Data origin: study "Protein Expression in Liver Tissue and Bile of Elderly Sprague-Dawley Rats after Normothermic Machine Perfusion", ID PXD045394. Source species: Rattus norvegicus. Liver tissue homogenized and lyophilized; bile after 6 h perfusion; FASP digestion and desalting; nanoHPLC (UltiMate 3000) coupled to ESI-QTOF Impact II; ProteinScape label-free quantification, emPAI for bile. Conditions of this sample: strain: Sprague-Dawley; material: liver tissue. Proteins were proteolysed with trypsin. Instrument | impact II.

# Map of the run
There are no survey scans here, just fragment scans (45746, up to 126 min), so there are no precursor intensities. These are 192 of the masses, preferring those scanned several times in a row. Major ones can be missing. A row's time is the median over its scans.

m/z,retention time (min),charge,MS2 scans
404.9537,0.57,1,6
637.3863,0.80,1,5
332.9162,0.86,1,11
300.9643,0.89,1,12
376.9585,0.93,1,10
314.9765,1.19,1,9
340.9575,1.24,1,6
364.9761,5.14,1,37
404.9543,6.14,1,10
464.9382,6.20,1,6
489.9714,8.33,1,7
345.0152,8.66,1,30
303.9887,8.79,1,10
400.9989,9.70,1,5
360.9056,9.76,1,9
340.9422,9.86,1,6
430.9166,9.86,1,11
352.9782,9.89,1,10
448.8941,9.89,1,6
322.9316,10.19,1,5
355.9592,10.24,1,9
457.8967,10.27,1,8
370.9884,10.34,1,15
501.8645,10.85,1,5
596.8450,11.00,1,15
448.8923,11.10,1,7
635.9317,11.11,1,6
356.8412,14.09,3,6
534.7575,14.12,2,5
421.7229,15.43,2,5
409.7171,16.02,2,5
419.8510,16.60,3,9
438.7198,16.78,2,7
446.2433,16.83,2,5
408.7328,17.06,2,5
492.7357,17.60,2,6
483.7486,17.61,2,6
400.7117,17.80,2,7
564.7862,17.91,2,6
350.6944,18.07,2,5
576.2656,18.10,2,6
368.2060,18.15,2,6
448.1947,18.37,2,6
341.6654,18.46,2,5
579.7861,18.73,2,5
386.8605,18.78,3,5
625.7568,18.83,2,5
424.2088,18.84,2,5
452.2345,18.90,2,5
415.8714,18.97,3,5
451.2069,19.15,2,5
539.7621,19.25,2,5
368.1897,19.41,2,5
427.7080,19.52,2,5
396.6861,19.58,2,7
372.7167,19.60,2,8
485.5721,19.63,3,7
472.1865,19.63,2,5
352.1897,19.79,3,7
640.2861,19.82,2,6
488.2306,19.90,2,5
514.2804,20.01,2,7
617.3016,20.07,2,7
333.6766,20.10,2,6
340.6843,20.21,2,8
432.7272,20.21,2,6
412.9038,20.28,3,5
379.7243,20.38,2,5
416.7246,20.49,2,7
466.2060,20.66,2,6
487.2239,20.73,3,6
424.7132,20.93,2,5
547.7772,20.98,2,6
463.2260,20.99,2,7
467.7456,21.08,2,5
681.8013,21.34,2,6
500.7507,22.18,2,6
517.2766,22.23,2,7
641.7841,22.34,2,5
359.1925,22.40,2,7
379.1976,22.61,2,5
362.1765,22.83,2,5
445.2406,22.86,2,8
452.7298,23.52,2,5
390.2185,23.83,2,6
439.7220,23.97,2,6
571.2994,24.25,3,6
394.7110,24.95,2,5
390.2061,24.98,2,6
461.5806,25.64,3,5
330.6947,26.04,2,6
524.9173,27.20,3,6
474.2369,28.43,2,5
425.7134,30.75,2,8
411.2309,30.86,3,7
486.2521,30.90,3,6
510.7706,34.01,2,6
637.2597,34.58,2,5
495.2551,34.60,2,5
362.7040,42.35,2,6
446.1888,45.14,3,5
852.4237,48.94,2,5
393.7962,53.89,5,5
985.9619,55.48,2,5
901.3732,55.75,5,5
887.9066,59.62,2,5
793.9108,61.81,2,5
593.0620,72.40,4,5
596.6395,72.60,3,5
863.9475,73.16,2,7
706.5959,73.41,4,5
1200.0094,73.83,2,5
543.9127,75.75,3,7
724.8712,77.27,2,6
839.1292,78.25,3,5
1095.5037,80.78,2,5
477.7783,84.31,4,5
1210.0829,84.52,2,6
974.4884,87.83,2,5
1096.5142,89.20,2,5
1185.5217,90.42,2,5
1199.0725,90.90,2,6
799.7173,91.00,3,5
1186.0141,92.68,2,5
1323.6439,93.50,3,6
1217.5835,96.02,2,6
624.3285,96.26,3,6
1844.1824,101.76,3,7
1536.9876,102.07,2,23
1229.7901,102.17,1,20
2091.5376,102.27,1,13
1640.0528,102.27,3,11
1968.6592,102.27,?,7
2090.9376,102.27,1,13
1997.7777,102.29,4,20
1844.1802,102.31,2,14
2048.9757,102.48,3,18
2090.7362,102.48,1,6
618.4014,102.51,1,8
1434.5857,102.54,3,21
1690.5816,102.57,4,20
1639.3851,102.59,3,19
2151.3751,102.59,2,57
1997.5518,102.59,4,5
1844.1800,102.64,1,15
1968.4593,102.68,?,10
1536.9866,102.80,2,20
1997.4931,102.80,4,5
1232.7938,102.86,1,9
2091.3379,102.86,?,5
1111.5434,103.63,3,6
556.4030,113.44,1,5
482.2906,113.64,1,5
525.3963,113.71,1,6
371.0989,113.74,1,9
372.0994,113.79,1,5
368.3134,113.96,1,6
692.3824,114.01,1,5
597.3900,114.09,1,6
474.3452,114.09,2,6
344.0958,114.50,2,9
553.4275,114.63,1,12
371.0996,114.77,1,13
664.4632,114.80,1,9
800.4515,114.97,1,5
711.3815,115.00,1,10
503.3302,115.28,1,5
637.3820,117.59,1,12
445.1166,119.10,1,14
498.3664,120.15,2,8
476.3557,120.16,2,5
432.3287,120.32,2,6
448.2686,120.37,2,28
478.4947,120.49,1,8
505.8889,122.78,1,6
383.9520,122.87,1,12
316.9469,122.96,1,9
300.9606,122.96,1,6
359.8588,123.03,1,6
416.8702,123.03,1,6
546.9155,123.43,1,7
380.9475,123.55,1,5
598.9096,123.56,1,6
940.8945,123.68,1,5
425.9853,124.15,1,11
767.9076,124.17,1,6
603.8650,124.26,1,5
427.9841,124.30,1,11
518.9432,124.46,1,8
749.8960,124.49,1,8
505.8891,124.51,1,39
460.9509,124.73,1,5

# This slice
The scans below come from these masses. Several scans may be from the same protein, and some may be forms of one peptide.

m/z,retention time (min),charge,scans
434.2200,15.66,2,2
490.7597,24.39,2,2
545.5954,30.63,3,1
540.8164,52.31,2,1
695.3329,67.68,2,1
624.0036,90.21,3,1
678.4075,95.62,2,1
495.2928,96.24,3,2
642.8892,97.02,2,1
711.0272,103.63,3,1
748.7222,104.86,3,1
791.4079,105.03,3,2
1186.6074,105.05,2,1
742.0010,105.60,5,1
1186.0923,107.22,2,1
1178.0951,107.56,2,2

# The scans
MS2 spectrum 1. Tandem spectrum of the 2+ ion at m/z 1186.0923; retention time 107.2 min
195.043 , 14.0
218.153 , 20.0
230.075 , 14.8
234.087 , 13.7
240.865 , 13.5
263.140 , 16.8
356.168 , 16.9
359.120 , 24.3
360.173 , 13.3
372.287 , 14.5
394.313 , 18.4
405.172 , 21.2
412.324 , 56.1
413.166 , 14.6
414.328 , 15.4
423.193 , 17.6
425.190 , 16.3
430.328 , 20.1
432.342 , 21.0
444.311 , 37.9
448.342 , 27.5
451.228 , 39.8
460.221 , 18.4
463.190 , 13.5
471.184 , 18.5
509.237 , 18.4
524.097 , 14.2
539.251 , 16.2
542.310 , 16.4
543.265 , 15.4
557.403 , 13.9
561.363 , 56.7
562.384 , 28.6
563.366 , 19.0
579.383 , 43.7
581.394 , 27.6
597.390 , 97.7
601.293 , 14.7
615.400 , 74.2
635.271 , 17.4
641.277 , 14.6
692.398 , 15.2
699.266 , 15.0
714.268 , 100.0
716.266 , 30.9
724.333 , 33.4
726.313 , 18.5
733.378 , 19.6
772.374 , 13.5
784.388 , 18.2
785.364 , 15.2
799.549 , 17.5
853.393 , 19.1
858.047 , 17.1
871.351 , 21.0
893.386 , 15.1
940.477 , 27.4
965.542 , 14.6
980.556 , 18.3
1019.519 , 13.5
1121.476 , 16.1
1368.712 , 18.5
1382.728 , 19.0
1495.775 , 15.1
Best candidate: [Gln->pyro-Glu]-QLMDNEVLM[Oxidation]AFTSYATIILAK 0.90
Peak labels:
* 218.15 = y2
* 444.31 = y4
* 557.40 = y5
* 356.17 = b3
* 471.18 = b4
* 714.27 = b6

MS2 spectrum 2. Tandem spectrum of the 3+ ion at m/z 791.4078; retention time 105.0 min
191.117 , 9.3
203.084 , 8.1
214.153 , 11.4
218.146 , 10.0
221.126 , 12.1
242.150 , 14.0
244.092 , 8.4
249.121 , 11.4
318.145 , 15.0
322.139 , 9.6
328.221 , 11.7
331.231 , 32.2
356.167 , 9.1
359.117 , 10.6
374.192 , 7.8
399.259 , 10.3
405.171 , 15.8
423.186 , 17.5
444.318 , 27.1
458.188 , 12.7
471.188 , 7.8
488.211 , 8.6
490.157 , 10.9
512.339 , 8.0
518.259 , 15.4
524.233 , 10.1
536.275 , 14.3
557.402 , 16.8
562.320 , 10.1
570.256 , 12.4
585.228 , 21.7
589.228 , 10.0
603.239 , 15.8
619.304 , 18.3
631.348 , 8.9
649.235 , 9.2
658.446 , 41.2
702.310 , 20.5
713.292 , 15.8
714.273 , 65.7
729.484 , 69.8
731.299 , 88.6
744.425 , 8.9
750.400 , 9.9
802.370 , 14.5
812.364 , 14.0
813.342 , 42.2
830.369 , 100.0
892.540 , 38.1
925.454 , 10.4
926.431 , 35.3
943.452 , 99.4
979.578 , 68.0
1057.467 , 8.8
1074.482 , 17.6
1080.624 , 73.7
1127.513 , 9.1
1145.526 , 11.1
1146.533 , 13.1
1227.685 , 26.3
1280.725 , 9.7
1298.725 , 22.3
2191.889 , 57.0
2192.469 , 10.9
Relative to scan 1, this peptide measures about 1.03 Da heavier. Recurring here: scan 1's y2, y4 and y5.
Best candidate: QLMDNEVLMAFTSYATIILAK 0.99
Peak labels:
* 218.15 = y2
* 331.23 = y3
* 444.32 = y4
* 557.40 = y5
* 658.45 = y6
* 729.48 = y7
* 892.54 = y8
* 979.58 = y9
* 1080.62 = y10
* 1227.69 = y11
* 1298.73 = y12
* 242.15 = b2
* 488.21 = b4
* 731.30 = b6
* 830.37 = b7
* 943.45 = b8
* 1074.48 = b9
* 1145.53 = b10
* 1280.73 = y12-H2O
* 356.17 = b3-NH3
* 471.19 = b4-NH3
* 585.23 = b5-NH3
* 713.29 = b6-H2O
* 714.27 = b6-NH3
* 812.36 = b7-H2O
* 813.34 = b7-NH3
* 925.45 = b8-H2O
* 926.43 = b8-NH3
* 1057.47 = b9-NH3
* 1127.51 = b10-H2O
* 214.15 = a2
* 802.37 = a7
* 203.08 = internal MA
* 221.13 = internal FT-CO
* 244.09 = internal NE
* 249.12 = internal FT
* 322.14 = internal SYA
* 328.22 = internal TII
* 359.12 = internal DNE
* 399.26 = internal ATII
* 423.19 = internal TSYA
* 458.19 = internal DNEV
* 490.16 = internal MDNE
* 1146.53 = b10 13C

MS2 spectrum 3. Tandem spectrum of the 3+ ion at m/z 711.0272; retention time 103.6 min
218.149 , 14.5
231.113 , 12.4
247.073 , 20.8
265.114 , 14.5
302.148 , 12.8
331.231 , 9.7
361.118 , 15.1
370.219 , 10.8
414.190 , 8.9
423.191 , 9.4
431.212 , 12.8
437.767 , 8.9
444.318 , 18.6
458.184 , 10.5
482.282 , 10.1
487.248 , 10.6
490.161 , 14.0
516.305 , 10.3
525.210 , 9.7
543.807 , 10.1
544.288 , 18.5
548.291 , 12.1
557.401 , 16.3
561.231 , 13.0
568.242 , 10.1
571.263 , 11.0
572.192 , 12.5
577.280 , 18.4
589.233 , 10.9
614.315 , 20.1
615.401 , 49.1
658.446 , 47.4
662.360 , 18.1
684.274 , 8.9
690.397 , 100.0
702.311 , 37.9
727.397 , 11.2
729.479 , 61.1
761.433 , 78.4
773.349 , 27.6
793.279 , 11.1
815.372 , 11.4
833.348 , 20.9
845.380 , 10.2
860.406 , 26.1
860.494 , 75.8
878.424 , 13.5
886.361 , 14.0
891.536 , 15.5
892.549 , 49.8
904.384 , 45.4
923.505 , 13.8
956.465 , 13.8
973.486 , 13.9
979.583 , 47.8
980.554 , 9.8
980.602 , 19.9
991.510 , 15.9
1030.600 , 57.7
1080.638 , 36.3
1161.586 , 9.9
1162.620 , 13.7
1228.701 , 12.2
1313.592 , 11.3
Relative to scan 2, the neutral mass is about 241.14 Da lighter. Recurring here: scan 2's y3, y4, y5, y6, y7, y8, y9 and y10. Moved by the same mass: scan 2's b4 to 247.07 (b2 here), b6 to 490.16 (b4 here), b7 to 589.23 (b5 here), b8 to 702.31 (b6 here), b9 to 833.35 (b7 here).
Best candidate: MDNEVLMAFTSYATIILAK 0.99
Peak labels:
* 218.15 = y2
* 331.23 = y3
* 444.32 = y4
* 557.40 = y5
* 658.45 = y6
* 729.48 = y7
* 892.55 = y8
* 979.58 = y9
* 1080.64 = y10
* 247.07 = b2
* 361.12 = b3
* 490.16 = b4
* 589.23 = b5
* 702.31 = b6
* 833.35 = b7
* 904.38 = b8
* 437.77 = y8-H2O^2
* 991.51 = y18-H2O^2
* 572.19 = b5-NH3
* 561.23 = a5
* 458.18 = internal DNEV

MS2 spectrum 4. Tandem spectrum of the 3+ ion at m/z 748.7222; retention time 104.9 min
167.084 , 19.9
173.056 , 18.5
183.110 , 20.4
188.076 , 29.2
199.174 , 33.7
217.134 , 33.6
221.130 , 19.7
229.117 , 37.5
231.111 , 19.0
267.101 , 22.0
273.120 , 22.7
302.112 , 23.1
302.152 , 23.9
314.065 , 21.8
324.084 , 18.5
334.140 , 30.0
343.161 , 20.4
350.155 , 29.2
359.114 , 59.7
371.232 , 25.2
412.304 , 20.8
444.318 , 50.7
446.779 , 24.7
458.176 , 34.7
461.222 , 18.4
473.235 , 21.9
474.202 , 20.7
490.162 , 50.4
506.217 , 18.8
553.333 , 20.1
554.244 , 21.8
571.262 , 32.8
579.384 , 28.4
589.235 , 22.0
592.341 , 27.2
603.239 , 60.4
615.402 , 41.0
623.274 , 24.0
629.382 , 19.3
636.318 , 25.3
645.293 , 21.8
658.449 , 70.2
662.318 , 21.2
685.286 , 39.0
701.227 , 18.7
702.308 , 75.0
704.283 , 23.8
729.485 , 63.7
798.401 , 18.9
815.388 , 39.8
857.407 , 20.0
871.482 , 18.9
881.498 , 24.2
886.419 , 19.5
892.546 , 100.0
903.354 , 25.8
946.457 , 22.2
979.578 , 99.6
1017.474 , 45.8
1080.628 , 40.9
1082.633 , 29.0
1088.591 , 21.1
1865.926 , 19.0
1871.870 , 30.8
Relative to scan 3, this peptide measures about 113.09 Da heavier. Shared peaks include scan 3's y4, y6, y7, y8, y9 and y10. Shifted by that mass: that scan's b3 to 474.20 (b4 here), b4 to 603.24 (b5 here), b5 to 702.31 (b6 here), b6 to 815.39 (b7 here), b8 to 1017.47 (b9 here).
Best candidate: LMDNEVLMAFTSYATIILAK 0.98
Peak labels:
* 444.32 = y4
* 658.45 = y6
* 729.49 = y7
* 892.55 = y8
* 446.78 = y8^2
* 979.58 = y9
* 1080.63 = y10
* 474.20 = b4
* 603.24 = b5
* 702.31 = b6
* 815.39 = b7
* 1017.47 = b9
* 685.29 = b6-NH3
* 217.13 = a2
* 343.16 = internal NEV
* 350.16 = internal MAF
* 490.16 = internal MDNE

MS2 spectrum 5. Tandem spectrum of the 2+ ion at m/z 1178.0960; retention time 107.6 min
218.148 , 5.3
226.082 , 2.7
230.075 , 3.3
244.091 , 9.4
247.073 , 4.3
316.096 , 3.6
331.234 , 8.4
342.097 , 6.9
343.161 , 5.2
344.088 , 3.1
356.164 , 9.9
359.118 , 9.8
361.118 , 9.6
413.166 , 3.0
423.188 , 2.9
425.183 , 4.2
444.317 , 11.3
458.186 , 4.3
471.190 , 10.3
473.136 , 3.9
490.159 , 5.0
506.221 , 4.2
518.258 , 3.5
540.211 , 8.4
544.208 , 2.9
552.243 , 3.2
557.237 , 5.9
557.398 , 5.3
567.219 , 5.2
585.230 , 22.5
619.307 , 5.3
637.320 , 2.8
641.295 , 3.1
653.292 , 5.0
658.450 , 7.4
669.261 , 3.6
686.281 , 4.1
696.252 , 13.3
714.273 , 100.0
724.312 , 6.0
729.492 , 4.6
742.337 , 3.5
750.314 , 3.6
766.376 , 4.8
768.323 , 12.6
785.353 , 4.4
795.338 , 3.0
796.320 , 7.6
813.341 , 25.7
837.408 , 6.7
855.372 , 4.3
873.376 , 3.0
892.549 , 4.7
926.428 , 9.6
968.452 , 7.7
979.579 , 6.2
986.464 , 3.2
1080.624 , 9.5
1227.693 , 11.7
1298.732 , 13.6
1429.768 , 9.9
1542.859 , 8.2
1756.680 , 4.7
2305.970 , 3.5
Against scan 1, this peptide measures about 15.99 Da lighter. Recurring here: that scan's b3, b4, b6, y2, y4 and y5.
Best candidate: [Gln->pyro-Glu]-QLMDNEVLMAFTSYATIILAK 0.99
Peak labels:
* 218.15 = y2
* 331.23 = y3
* 444.32 = y4
* 557.40 = y5
* 658.45 = y6
* 729.49 = y7
* 892.55 = y8
* 979.58 = y9
* 1080.62 = y10
* 1227.69 = y11
* 1298.73 = y12
* 1429.77 = y13
* 1542.86 = y14
* 356.16 = b3
* 471.19 = b4
* 585.23 = b5
* 714.27 = b6
* 813.34 = b7
* 926.43 = b8
* 567.22 = b5-H2O
* 795.34 = b7-H2O
* 796.32 = b7-NH3
* 557.24 = a5
* 686.28 = a6
* 785.35 = a7
* 226.08 = internal NE-H2O
* 230.08 = internal DN
* 244.09 = internal NE
* 247.07 = internal MD
* 343.16 = internal NEV
* 359.12 = internal DNE
* 361.12 = internal MDN
* 423.19 = internal TSYA
* 458.19 = internal DNEV
* 490.16 = internal MDNE

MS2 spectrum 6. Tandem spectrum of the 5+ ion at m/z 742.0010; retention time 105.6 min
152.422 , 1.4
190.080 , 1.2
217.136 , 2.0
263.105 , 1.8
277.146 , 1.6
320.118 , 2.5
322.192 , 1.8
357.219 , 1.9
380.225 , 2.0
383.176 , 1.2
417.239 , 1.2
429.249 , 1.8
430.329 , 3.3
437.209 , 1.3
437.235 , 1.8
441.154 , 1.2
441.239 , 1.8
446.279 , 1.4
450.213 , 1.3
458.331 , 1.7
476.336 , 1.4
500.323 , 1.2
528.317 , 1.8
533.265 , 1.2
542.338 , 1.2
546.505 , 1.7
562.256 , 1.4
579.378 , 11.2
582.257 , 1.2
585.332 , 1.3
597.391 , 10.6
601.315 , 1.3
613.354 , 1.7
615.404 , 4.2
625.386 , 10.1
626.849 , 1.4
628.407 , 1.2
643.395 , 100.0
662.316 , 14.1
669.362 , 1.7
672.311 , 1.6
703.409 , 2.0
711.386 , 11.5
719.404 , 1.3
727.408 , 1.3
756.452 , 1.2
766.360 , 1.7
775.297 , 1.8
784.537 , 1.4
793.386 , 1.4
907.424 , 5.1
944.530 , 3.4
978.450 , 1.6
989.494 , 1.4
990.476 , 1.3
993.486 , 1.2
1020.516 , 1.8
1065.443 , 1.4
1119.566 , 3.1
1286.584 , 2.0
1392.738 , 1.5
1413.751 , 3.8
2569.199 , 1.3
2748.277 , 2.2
Best candidate: AHLNDLENIVPFLGIGLLYSLSGPDLSTALIHFR 0.90
Peak labels:
* 756.45 = y6
* 429.25 = y7^2
* 944.53 = y8
* 1413.75 = y13
* 322.19 = b3
* 793.39 = b7
* 907.42 = b8
* 1020.52 = b9
* 1119.57 = b10
* 441.24 = y3-H2O
* 626.85 = y11-NH3^2

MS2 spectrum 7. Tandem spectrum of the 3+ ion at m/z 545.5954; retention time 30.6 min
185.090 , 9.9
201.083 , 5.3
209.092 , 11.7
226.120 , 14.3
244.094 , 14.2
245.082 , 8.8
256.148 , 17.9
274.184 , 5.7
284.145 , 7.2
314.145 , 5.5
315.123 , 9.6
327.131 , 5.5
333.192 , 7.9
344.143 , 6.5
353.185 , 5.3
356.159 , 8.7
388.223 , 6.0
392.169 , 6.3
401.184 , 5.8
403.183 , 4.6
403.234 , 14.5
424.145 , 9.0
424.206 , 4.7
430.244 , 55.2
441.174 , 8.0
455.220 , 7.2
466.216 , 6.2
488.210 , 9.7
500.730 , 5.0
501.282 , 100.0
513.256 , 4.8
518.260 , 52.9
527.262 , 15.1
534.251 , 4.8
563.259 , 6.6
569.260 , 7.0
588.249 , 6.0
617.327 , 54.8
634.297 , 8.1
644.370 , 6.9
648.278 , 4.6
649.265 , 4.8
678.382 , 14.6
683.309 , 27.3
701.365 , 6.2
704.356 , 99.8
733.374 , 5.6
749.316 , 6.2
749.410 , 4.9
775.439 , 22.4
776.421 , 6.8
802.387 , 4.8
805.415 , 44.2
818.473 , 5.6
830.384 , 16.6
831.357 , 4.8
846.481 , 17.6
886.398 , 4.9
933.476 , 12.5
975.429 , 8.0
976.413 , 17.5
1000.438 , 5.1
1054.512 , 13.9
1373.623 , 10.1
Best candidate: NKPDNGGFTSVDEVR 0.99
Peak labels:
* 274.18 = y2
* 403.23 = y3
* 518.26 = y4
* 617.33 = y5
* 704.36 = y6
* 805.42 = y7
* 455.22 = b4
* 569.26 = b5
* 683.31 = b7
* 830.38 = b8
* 466.22 = b9^2
* 226.12 = b2-NH3
* 1000.44 = b10-H2O
* 500.73 = b10-H2O^2
* 802.39 = a8
* 327.13 = internal PDN
* 344.14 = internal VDE
* 403.18 = internal TSVD
* 441.17 = internal PDNGG

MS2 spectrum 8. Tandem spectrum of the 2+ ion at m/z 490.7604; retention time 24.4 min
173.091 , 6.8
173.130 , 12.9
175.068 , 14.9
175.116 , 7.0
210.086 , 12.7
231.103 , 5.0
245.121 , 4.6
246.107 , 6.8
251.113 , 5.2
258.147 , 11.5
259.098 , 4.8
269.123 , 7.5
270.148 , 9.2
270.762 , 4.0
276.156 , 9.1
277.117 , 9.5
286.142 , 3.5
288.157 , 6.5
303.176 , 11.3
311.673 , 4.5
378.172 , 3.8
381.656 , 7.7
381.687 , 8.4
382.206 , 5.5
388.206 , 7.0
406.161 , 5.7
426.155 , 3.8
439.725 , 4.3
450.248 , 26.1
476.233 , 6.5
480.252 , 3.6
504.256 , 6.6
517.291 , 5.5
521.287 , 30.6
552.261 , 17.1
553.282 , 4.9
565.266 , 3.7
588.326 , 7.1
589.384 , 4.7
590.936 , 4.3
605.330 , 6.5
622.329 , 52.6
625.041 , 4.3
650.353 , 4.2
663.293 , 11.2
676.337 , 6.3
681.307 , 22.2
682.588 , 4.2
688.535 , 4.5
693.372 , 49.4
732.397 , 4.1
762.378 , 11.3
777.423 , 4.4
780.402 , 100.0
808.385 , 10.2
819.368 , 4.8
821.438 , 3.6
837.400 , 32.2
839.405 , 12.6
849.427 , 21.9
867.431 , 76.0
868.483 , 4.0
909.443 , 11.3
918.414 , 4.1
Best candidate: LSSATAFQR 0.99
Peak labels:
* 175.12 = y1
* 303.18 = y2
* 450.25 = y3
* 521.29 = y4
* 622.33 = y5
* 311.67 = y5^2
* 693.37 = y6
* 780.40 = y7
* 867.43 = y8
* 288.16 = b3
* 504.26 = y4-NH3
* 676.34 = y6-NH3
* 762.38 = y7-H2O
* 849.43 = y8-H2O
* 270.15 = b3-H2O
* 173.13 = a2
* 173.09 = internal AT
* 246.11 = internal SSA

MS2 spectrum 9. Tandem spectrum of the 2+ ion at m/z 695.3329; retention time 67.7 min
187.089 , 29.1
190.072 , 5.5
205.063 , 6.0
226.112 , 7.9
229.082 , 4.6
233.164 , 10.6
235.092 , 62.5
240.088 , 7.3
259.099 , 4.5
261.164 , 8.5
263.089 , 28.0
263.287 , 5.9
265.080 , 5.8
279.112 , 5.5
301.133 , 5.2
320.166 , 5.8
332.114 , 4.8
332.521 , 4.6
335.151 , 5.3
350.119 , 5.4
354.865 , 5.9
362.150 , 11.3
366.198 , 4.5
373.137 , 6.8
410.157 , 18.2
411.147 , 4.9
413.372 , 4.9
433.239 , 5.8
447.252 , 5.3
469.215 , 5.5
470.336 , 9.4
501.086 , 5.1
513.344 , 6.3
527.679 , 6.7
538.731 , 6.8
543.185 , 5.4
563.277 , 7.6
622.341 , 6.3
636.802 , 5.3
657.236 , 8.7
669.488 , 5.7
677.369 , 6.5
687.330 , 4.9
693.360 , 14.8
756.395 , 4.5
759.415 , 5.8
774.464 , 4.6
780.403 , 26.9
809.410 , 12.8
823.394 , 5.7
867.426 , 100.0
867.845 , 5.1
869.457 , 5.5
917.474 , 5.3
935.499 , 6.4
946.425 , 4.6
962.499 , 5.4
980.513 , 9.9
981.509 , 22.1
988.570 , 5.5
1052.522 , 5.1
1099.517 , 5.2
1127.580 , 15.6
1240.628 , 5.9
Compared with scan 8, this peptide measures about 409.14 Da heavier. The peaks in common include scan 8's y5, y6, y7 and y8.
Best candidate: MMFLSSATAFQR 0.99
Peak labels:
* 622.34 = y5
* 693.36 = y6
* 780.40 = y7
* 867.43 = y8
* 980.51 = y9
* 1127.58 = y10
* 263.09 = b2
* 410.16 = b3
* 962.50 = y9-H2O
* 1240.63 = y11-H2O
* 235.09 = a2

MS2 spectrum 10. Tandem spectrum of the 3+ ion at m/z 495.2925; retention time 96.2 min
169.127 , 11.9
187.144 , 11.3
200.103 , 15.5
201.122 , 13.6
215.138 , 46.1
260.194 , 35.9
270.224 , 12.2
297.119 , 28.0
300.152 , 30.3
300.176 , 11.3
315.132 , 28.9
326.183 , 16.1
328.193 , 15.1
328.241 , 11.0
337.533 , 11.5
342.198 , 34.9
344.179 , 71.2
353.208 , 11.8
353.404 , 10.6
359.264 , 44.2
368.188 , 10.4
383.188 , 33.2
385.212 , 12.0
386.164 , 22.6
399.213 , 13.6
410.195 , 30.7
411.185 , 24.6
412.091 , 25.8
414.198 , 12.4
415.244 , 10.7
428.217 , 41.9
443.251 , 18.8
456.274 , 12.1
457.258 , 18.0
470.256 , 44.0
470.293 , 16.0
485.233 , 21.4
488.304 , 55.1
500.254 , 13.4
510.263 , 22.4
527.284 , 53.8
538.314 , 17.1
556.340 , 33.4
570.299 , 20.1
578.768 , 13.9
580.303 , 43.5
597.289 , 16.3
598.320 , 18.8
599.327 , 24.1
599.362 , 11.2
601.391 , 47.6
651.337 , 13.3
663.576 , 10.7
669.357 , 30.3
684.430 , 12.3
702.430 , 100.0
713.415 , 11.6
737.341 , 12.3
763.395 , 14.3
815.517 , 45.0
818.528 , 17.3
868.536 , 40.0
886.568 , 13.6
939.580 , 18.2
Best candidate: QADIVAALTLEVLK 0.99
Peak labels:
* 260.19 = y2
* 359.26 = y3
* 488.30 = y4
* 601.39 = y5
* 702.43 = y6
* 815.52 = y7
* 886.57 = y8
* 200.10 = b2
* 315.13 = b3
* 428.22 = b4
* 527.28 = b5
* 598.32 = b6
* 669.36 = b7
* 470.29 = y4-H2O
* 684.43 = y6-H2O
* 868.54 = y8-H2O
* 939.58 = y9-H2O
* 297.12 = b3-H2O
* 410.20 = b4-H2O
* 411.19 = b4-NH3
* 510.26 = b5-NH3
* 580.30 = b6-H2O
* 651.34 = b7-H2O
* 187.14 = internal LT-CO
* 215.14 = internal LT
* 344.18 = internal TLE
* 443.25 = internal TLEV

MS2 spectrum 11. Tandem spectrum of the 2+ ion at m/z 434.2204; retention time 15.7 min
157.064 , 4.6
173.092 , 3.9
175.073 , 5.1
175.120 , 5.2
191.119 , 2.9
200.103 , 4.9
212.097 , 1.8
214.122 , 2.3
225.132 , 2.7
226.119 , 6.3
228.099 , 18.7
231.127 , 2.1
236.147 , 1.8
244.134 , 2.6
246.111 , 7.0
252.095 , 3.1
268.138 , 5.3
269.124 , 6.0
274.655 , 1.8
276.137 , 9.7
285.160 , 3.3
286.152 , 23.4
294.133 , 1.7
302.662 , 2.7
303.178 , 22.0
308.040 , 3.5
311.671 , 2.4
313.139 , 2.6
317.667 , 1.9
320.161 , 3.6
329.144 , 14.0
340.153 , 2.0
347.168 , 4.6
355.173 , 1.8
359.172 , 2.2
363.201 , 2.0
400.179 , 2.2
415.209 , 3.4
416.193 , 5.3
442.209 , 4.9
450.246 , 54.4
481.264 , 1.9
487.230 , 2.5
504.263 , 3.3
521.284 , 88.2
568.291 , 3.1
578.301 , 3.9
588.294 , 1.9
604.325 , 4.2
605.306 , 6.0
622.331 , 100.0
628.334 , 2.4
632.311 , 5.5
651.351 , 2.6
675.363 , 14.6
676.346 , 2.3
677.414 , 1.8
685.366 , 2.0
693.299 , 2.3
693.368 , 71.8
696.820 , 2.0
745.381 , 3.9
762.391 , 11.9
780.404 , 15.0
Against scan 8, the neutral mass is about 113.08 Da lighter. Shared peaks include that scan's y1, y2, y3, y4, y5, y5^2, y6 and y7. Moved by the same mass: scan 8's b3 to 175.07 (b2 here).
Best candidate: SSATAFQR 0.99
Peak labels:
* 175.12 = y1
* 303.18 = y2
* 450.25 = y3
* 521.28 = y4
* 622.33 = y5
* 311.67 = y5^2
* 693.37 = y6
* 780.40 = y7
* 175.07 = b2
* 246.11 = b3
* 286.15 = y2-NH3
* 504.26 = y4-NH3
* 604.33 = y5-H2O
* 605.31 = y5-NH3
* 302.66 = y5-H2O^2
* 675.36 = y6-H2O
* 676.35 = y6-NH3
* 762.39 = y7-H2O
* 228.10 = b3-H2O
* 329.14 = b4-H2O
* 400.18 = b5-H2O
* 173.09 = internal AT
* 276.14 = internal FQ
* 320.16 = internal TAF

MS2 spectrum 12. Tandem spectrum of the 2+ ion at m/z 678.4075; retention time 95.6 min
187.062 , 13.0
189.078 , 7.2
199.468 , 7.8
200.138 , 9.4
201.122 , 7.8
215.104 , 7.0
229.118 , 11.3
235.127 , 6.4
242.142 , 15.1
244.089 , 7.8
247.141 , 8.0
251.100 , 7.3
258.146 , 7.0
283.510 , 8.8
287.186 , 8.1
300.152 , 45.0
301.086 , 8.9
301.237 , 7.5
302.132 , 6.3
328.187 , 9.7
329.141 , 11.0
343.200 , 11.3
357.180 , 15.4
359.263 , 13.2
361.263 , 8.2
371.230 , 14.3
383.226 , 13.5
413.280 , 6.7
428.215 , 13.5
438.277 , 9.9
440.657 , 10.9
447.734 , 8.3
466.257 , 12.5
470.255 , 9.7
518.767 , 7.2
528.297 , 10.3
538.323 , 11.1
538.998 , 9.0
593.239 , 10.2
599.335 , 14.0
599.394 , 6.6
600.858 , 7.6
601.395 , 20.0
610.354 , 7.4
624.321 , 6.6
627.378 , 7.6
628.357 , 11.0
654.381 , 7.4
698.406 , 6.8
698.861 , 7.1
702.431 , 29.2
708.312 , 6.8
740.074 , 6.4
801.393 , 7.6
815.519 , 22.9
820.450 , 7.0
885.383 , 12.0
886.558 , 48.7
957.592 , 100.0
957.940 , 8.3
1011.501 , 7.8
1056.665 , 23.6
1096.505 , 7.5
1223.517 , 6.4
Compared with scan 10, the neutral mass is about 128.06 Da lighter. Shared peaks include that scan's y3, y5, y6, y7 and y8. Shifted by that mass: scan 10's b6 to 470.26 (b5 here).
Best candidate: ADIVAALTLEVLK 0.99
Peak labels:
* 359.26 = y3
* 601.40 = y5
* 702.43 = y6
* 815.52 = y7
* 886.56 = y8
* 957.59 = y9
* 1056.67 = y10
* 300.15 = b3
* 470.26 = b5
* 654.38 = b7
* 328.19 = internal DIV

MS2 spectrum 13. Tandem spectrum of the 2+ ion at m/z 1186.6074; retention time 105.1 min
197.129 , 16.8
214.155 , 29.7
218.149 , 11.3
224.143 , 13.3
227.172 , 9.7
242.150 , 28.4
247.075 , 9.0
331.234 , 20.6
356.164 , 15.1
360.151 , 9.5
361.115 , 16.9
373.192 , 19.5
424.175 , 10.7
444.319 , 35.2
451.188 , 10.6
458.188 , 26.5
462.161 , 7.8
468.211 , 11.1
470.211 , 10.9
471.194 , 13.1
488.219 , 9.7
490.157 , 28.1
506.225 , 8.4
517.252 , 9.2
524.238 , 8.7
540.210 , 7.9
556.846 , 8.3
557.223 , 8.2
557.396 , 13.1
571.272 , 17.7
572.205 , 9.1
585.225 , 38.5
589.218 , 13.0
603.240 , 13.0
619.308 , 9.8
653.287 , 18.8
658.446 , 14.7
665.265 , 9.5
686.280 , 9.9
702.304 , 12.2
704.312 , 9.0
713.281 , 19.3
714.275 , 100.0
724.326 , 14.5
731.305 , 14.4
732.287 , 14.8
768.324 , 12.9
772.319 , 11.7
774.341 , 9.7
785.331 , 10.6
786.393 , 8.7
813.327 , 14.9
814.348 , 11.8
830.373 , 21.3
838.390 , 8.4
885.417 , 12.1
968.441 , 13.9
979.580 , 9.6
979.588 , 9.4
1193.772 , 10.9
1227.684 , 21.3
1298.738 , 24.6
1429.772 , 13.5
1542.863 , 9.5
Same neutral mass as scan 2, in a different charge state and at about the same time. The peaks in common include scan 2's y2, y3, y4, y5, y6, y9, y11 and y12.
Best candidate: QLMDNEVLMAFTSYATIILAK 0.99
Peak labels:
* 218.15 = y2
* 331.23 = y3
* 444.32 = y4
* 557.40 = y5
* 658.45 = y6
* 979.58 = y9
* 1227.68 = y11
* 1298.74 = y12
* 1429.77 = y13
* 1542.86 = y14
* 242.15 = b2
* 373.19 = b3
* 488.22 = b4
* 731.31 = b6
* 830.37 = b7
* 224.14 = b2-H2O
* 356.16 = b3-NH3
* 470.21 = b4-H2O
* 471.19 = b4-NH3
* 585.23 = b5-NH3
* 713.28 = b6-H2O
* 714.28 = b6-NH3
* 214.16 = a2
* 247.08 = internal MD
* 361.12 = internal MDN
* 458.19 = internal DNEV
* 490.16 = internal MDNE

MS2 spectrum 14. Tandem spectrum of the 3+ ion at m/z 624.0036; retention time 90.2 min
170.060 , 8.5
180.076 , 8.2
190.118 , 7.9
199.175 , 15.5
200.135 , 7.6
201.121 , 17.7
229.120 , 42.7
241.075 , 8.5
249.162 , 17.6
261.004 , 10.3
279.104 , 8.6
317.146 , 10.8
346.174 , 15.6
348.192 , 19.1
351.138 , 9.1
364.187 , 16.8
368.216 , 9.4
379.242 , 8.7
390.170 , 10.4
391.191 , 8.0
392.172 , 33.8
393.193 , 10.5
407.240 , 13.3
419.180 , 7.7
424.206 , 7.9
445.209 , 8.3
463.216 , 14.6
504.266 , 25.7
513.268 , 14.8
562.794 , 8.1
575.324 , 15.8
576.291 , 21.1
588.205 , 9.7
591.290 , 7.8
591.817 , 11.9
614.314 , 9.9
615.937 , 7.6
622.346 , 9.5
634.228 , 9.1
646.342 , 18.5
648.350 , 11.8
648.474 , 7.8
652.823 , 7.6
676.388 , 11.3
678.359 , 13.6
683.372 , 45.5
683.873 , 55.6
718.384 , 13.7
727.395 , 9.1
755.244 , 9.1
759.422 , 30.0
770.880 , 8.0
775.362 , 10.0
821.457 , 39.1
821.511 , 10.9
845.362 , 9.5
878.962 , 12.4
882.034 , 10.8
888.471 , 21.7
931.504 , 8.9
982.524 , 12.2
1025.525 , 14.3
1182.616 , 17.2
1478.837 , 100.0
Best candidate: LDYLAIGVHELAAISER 0.99
Peak labels:
* 391.19 = y3
* 575.32 = y5
* 646.34 = y6
* 759.42 = y7
* 888.47 = y8
* 1025.53 = y9
* 513.27 = y9^2
* 562.79 = y10^2
* 683.37 = y13^2
* 1478.84 = y14
* 821.46 = y15^2
* 878.96 = y16^2
* 229.12 = b2
* 392.17 = b3
* 576.29 = b5
* 982.52 = b9
* 648.35 = b12^2
* 683.87 = b13^2
* 504.27 = y9-H2O^2
* 201.12 = a2
* 364.19 = a3
* 348.19 = internal YLA
* 407.24 = internal IGVH
* 463.22 = internal DYLA

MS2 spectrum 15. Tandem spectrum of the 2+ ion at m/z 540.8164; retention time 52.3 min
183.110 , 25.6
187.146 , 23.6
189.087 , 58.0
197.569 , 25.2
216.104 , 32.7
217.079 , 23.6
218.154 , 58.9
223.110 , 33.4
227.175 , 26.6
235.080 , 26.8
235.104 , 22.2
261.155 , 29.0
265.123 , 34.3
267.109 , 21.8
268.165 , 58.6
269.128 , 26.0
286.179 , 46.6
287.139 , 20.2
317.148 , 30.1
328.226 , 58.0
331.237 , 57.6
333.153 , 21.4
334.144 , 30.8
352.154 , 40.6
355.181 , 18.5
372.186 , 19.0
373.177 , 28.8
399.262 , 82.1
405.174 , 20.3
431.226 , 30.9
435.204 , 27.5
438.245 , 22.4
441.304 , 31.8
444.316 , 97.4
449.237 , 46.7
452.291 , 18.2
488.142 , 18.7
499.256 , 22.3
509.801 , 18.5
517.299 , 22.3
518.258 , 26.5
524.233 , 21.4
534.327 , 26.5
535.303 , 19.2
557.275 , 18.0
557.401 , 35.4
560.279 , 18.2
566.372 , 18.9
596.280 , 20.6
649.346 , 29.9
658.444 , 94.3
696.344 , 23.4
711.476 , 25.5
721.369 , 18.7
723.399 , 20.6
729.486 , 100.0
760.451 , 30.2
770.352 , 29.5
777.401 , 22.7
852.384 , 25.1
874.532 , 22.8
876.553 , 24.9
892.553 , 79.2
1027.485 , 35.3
Against scan 3, this peptide measures about 1050.44 Da lighter. Shared peaks include that scan's y2, y3, y4, y5, y6, y7 and y8.
Best candidate: TSYATIILAK 0.99
Peak labels:
* 218.15 = y2
* 331.24 = y3
* 444.32 = y4
* 557.40 = y5
* 658.44 = y6
* 729.49 = y7
* 892.55 = y8
* 189.09 = b2
* 352.15 = b3
* 524.23 = b5
* 711.48 = y7-H2O
* 874.53 = y8-H2O
* 334.14 = b3-H2O
* 405.17 = b4-H2O
* 328.23 = internal TII
* 399.26 = internal ATII
* 441.30 = internal TIIL
* 449.24 = internal YATI

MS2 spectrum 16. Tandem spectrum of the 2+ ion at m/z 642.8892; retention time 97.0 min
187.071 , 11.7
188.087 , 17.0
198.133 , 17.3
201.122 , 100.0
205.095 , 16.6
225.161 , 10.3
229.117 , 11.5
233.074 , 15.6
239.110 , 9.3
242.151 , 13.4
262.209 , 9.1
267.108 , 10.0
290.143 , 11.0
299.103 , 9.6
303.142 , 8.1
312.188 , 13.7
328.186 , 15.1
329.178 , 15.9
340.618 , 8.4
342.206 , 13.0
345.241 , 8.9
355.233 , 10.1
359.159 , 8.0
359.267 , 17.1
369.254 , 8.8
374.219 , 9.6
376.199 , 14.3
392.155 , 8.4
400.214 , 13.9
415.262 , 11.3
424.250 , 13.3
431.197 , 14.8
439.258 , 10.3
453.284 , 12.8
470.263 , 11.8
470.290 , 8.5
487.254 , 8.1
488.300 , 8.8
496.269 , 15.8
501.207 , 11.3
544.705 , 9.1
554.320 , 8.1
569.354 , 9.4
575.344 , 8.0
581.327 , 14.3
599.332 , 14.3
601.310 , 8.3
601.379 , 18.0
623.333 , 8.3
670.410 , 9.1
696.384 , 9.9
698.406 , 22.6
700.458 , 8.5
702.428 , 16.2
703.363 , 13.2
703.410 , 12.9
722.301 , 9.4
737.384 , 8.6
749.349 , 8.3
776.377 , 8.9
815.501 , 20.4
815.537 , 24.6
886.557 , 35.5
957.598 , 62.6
Relative to scan 12, the neutral mass is about 71.04 Da lighter. Recurring here: that scan's y3, y6, y7, y8 and y9. Moved by the same mass: scan 12's b3 to 229.12 (b2 here).
Best candidate: DIVAALTLEVLK 0.99
Peak labels:
* 359.27 = y3
* 488.30 = y4
* 702.43 = y6
* 815.54 = y7
* 886.56 = y8
* 957.60 = y9
* 229.12 = b2
* 328.19 = b3
* 470.26 = b5
* 470.29 = y4-H2O
* 201.12 = a2
* 242.15 = internal VAA
* 355.23 = internal IVAA

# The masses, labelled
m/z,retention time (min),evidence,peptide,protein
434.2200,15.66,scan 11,SSATAFQR,Mgst1
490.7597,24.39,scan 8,LSSATAFQR,Mgst1
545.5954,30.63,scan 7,NKPDNGGFTSVDEVR,Hal
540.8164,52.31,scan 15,TSYATIILAK,Mgst1
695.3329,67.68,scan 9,MMFLSSATAFQR,Mgst1
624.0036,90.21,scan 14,LDYLAIGVHELAAISER,Hal
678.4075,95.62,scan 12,ADIVAALTLEVLK,Hal
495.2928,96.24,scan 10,QADIVAALTLEVLK,Hal
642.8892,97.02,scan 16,DIVAALTLEVLK,Hal
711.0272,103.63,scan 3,MDNEVLMAFTSYATIILAK,Mgst1
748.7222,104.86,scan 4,LMDNEVLMAFTSYATIILAK,Mgst1
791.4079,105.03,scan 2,QLMDNEVLMAFTSYATIILAK,Mgst1
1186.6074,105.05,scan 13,QLMDNEVLMAFTSYATIILAK,Mgst1
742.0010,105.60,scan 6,AHLNDLENIVPFLGIGLLYSLSGPDLSTALIHFR,Mgst1
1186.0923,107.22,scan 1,[Gln->pyro-Glu]-QLMDNEVLM[Oxidation]AFTSYATIILAK,Mgst1
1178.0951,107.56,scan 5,[Gln->pyro-Glu]-QLMDNEVLMAFTSYATIILAK,Mgst1

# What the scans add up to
- Scans 1, 2, 3, 4, 5, 6, 8, 9, 11, 13 and 15: 8 peptides of Microsomal glutathione S-transferase 1 (Mgst1, P08011). These scans cover residues 6-38 and 75-108 of its 155 residues.
- Scans 7, 10, 12, 14 and 16: 5 peptides of Histidine ammonia-lyase (Hal, P21213). These scans cover residues 38-52, 329-342 and 453-469 of its 657 residues.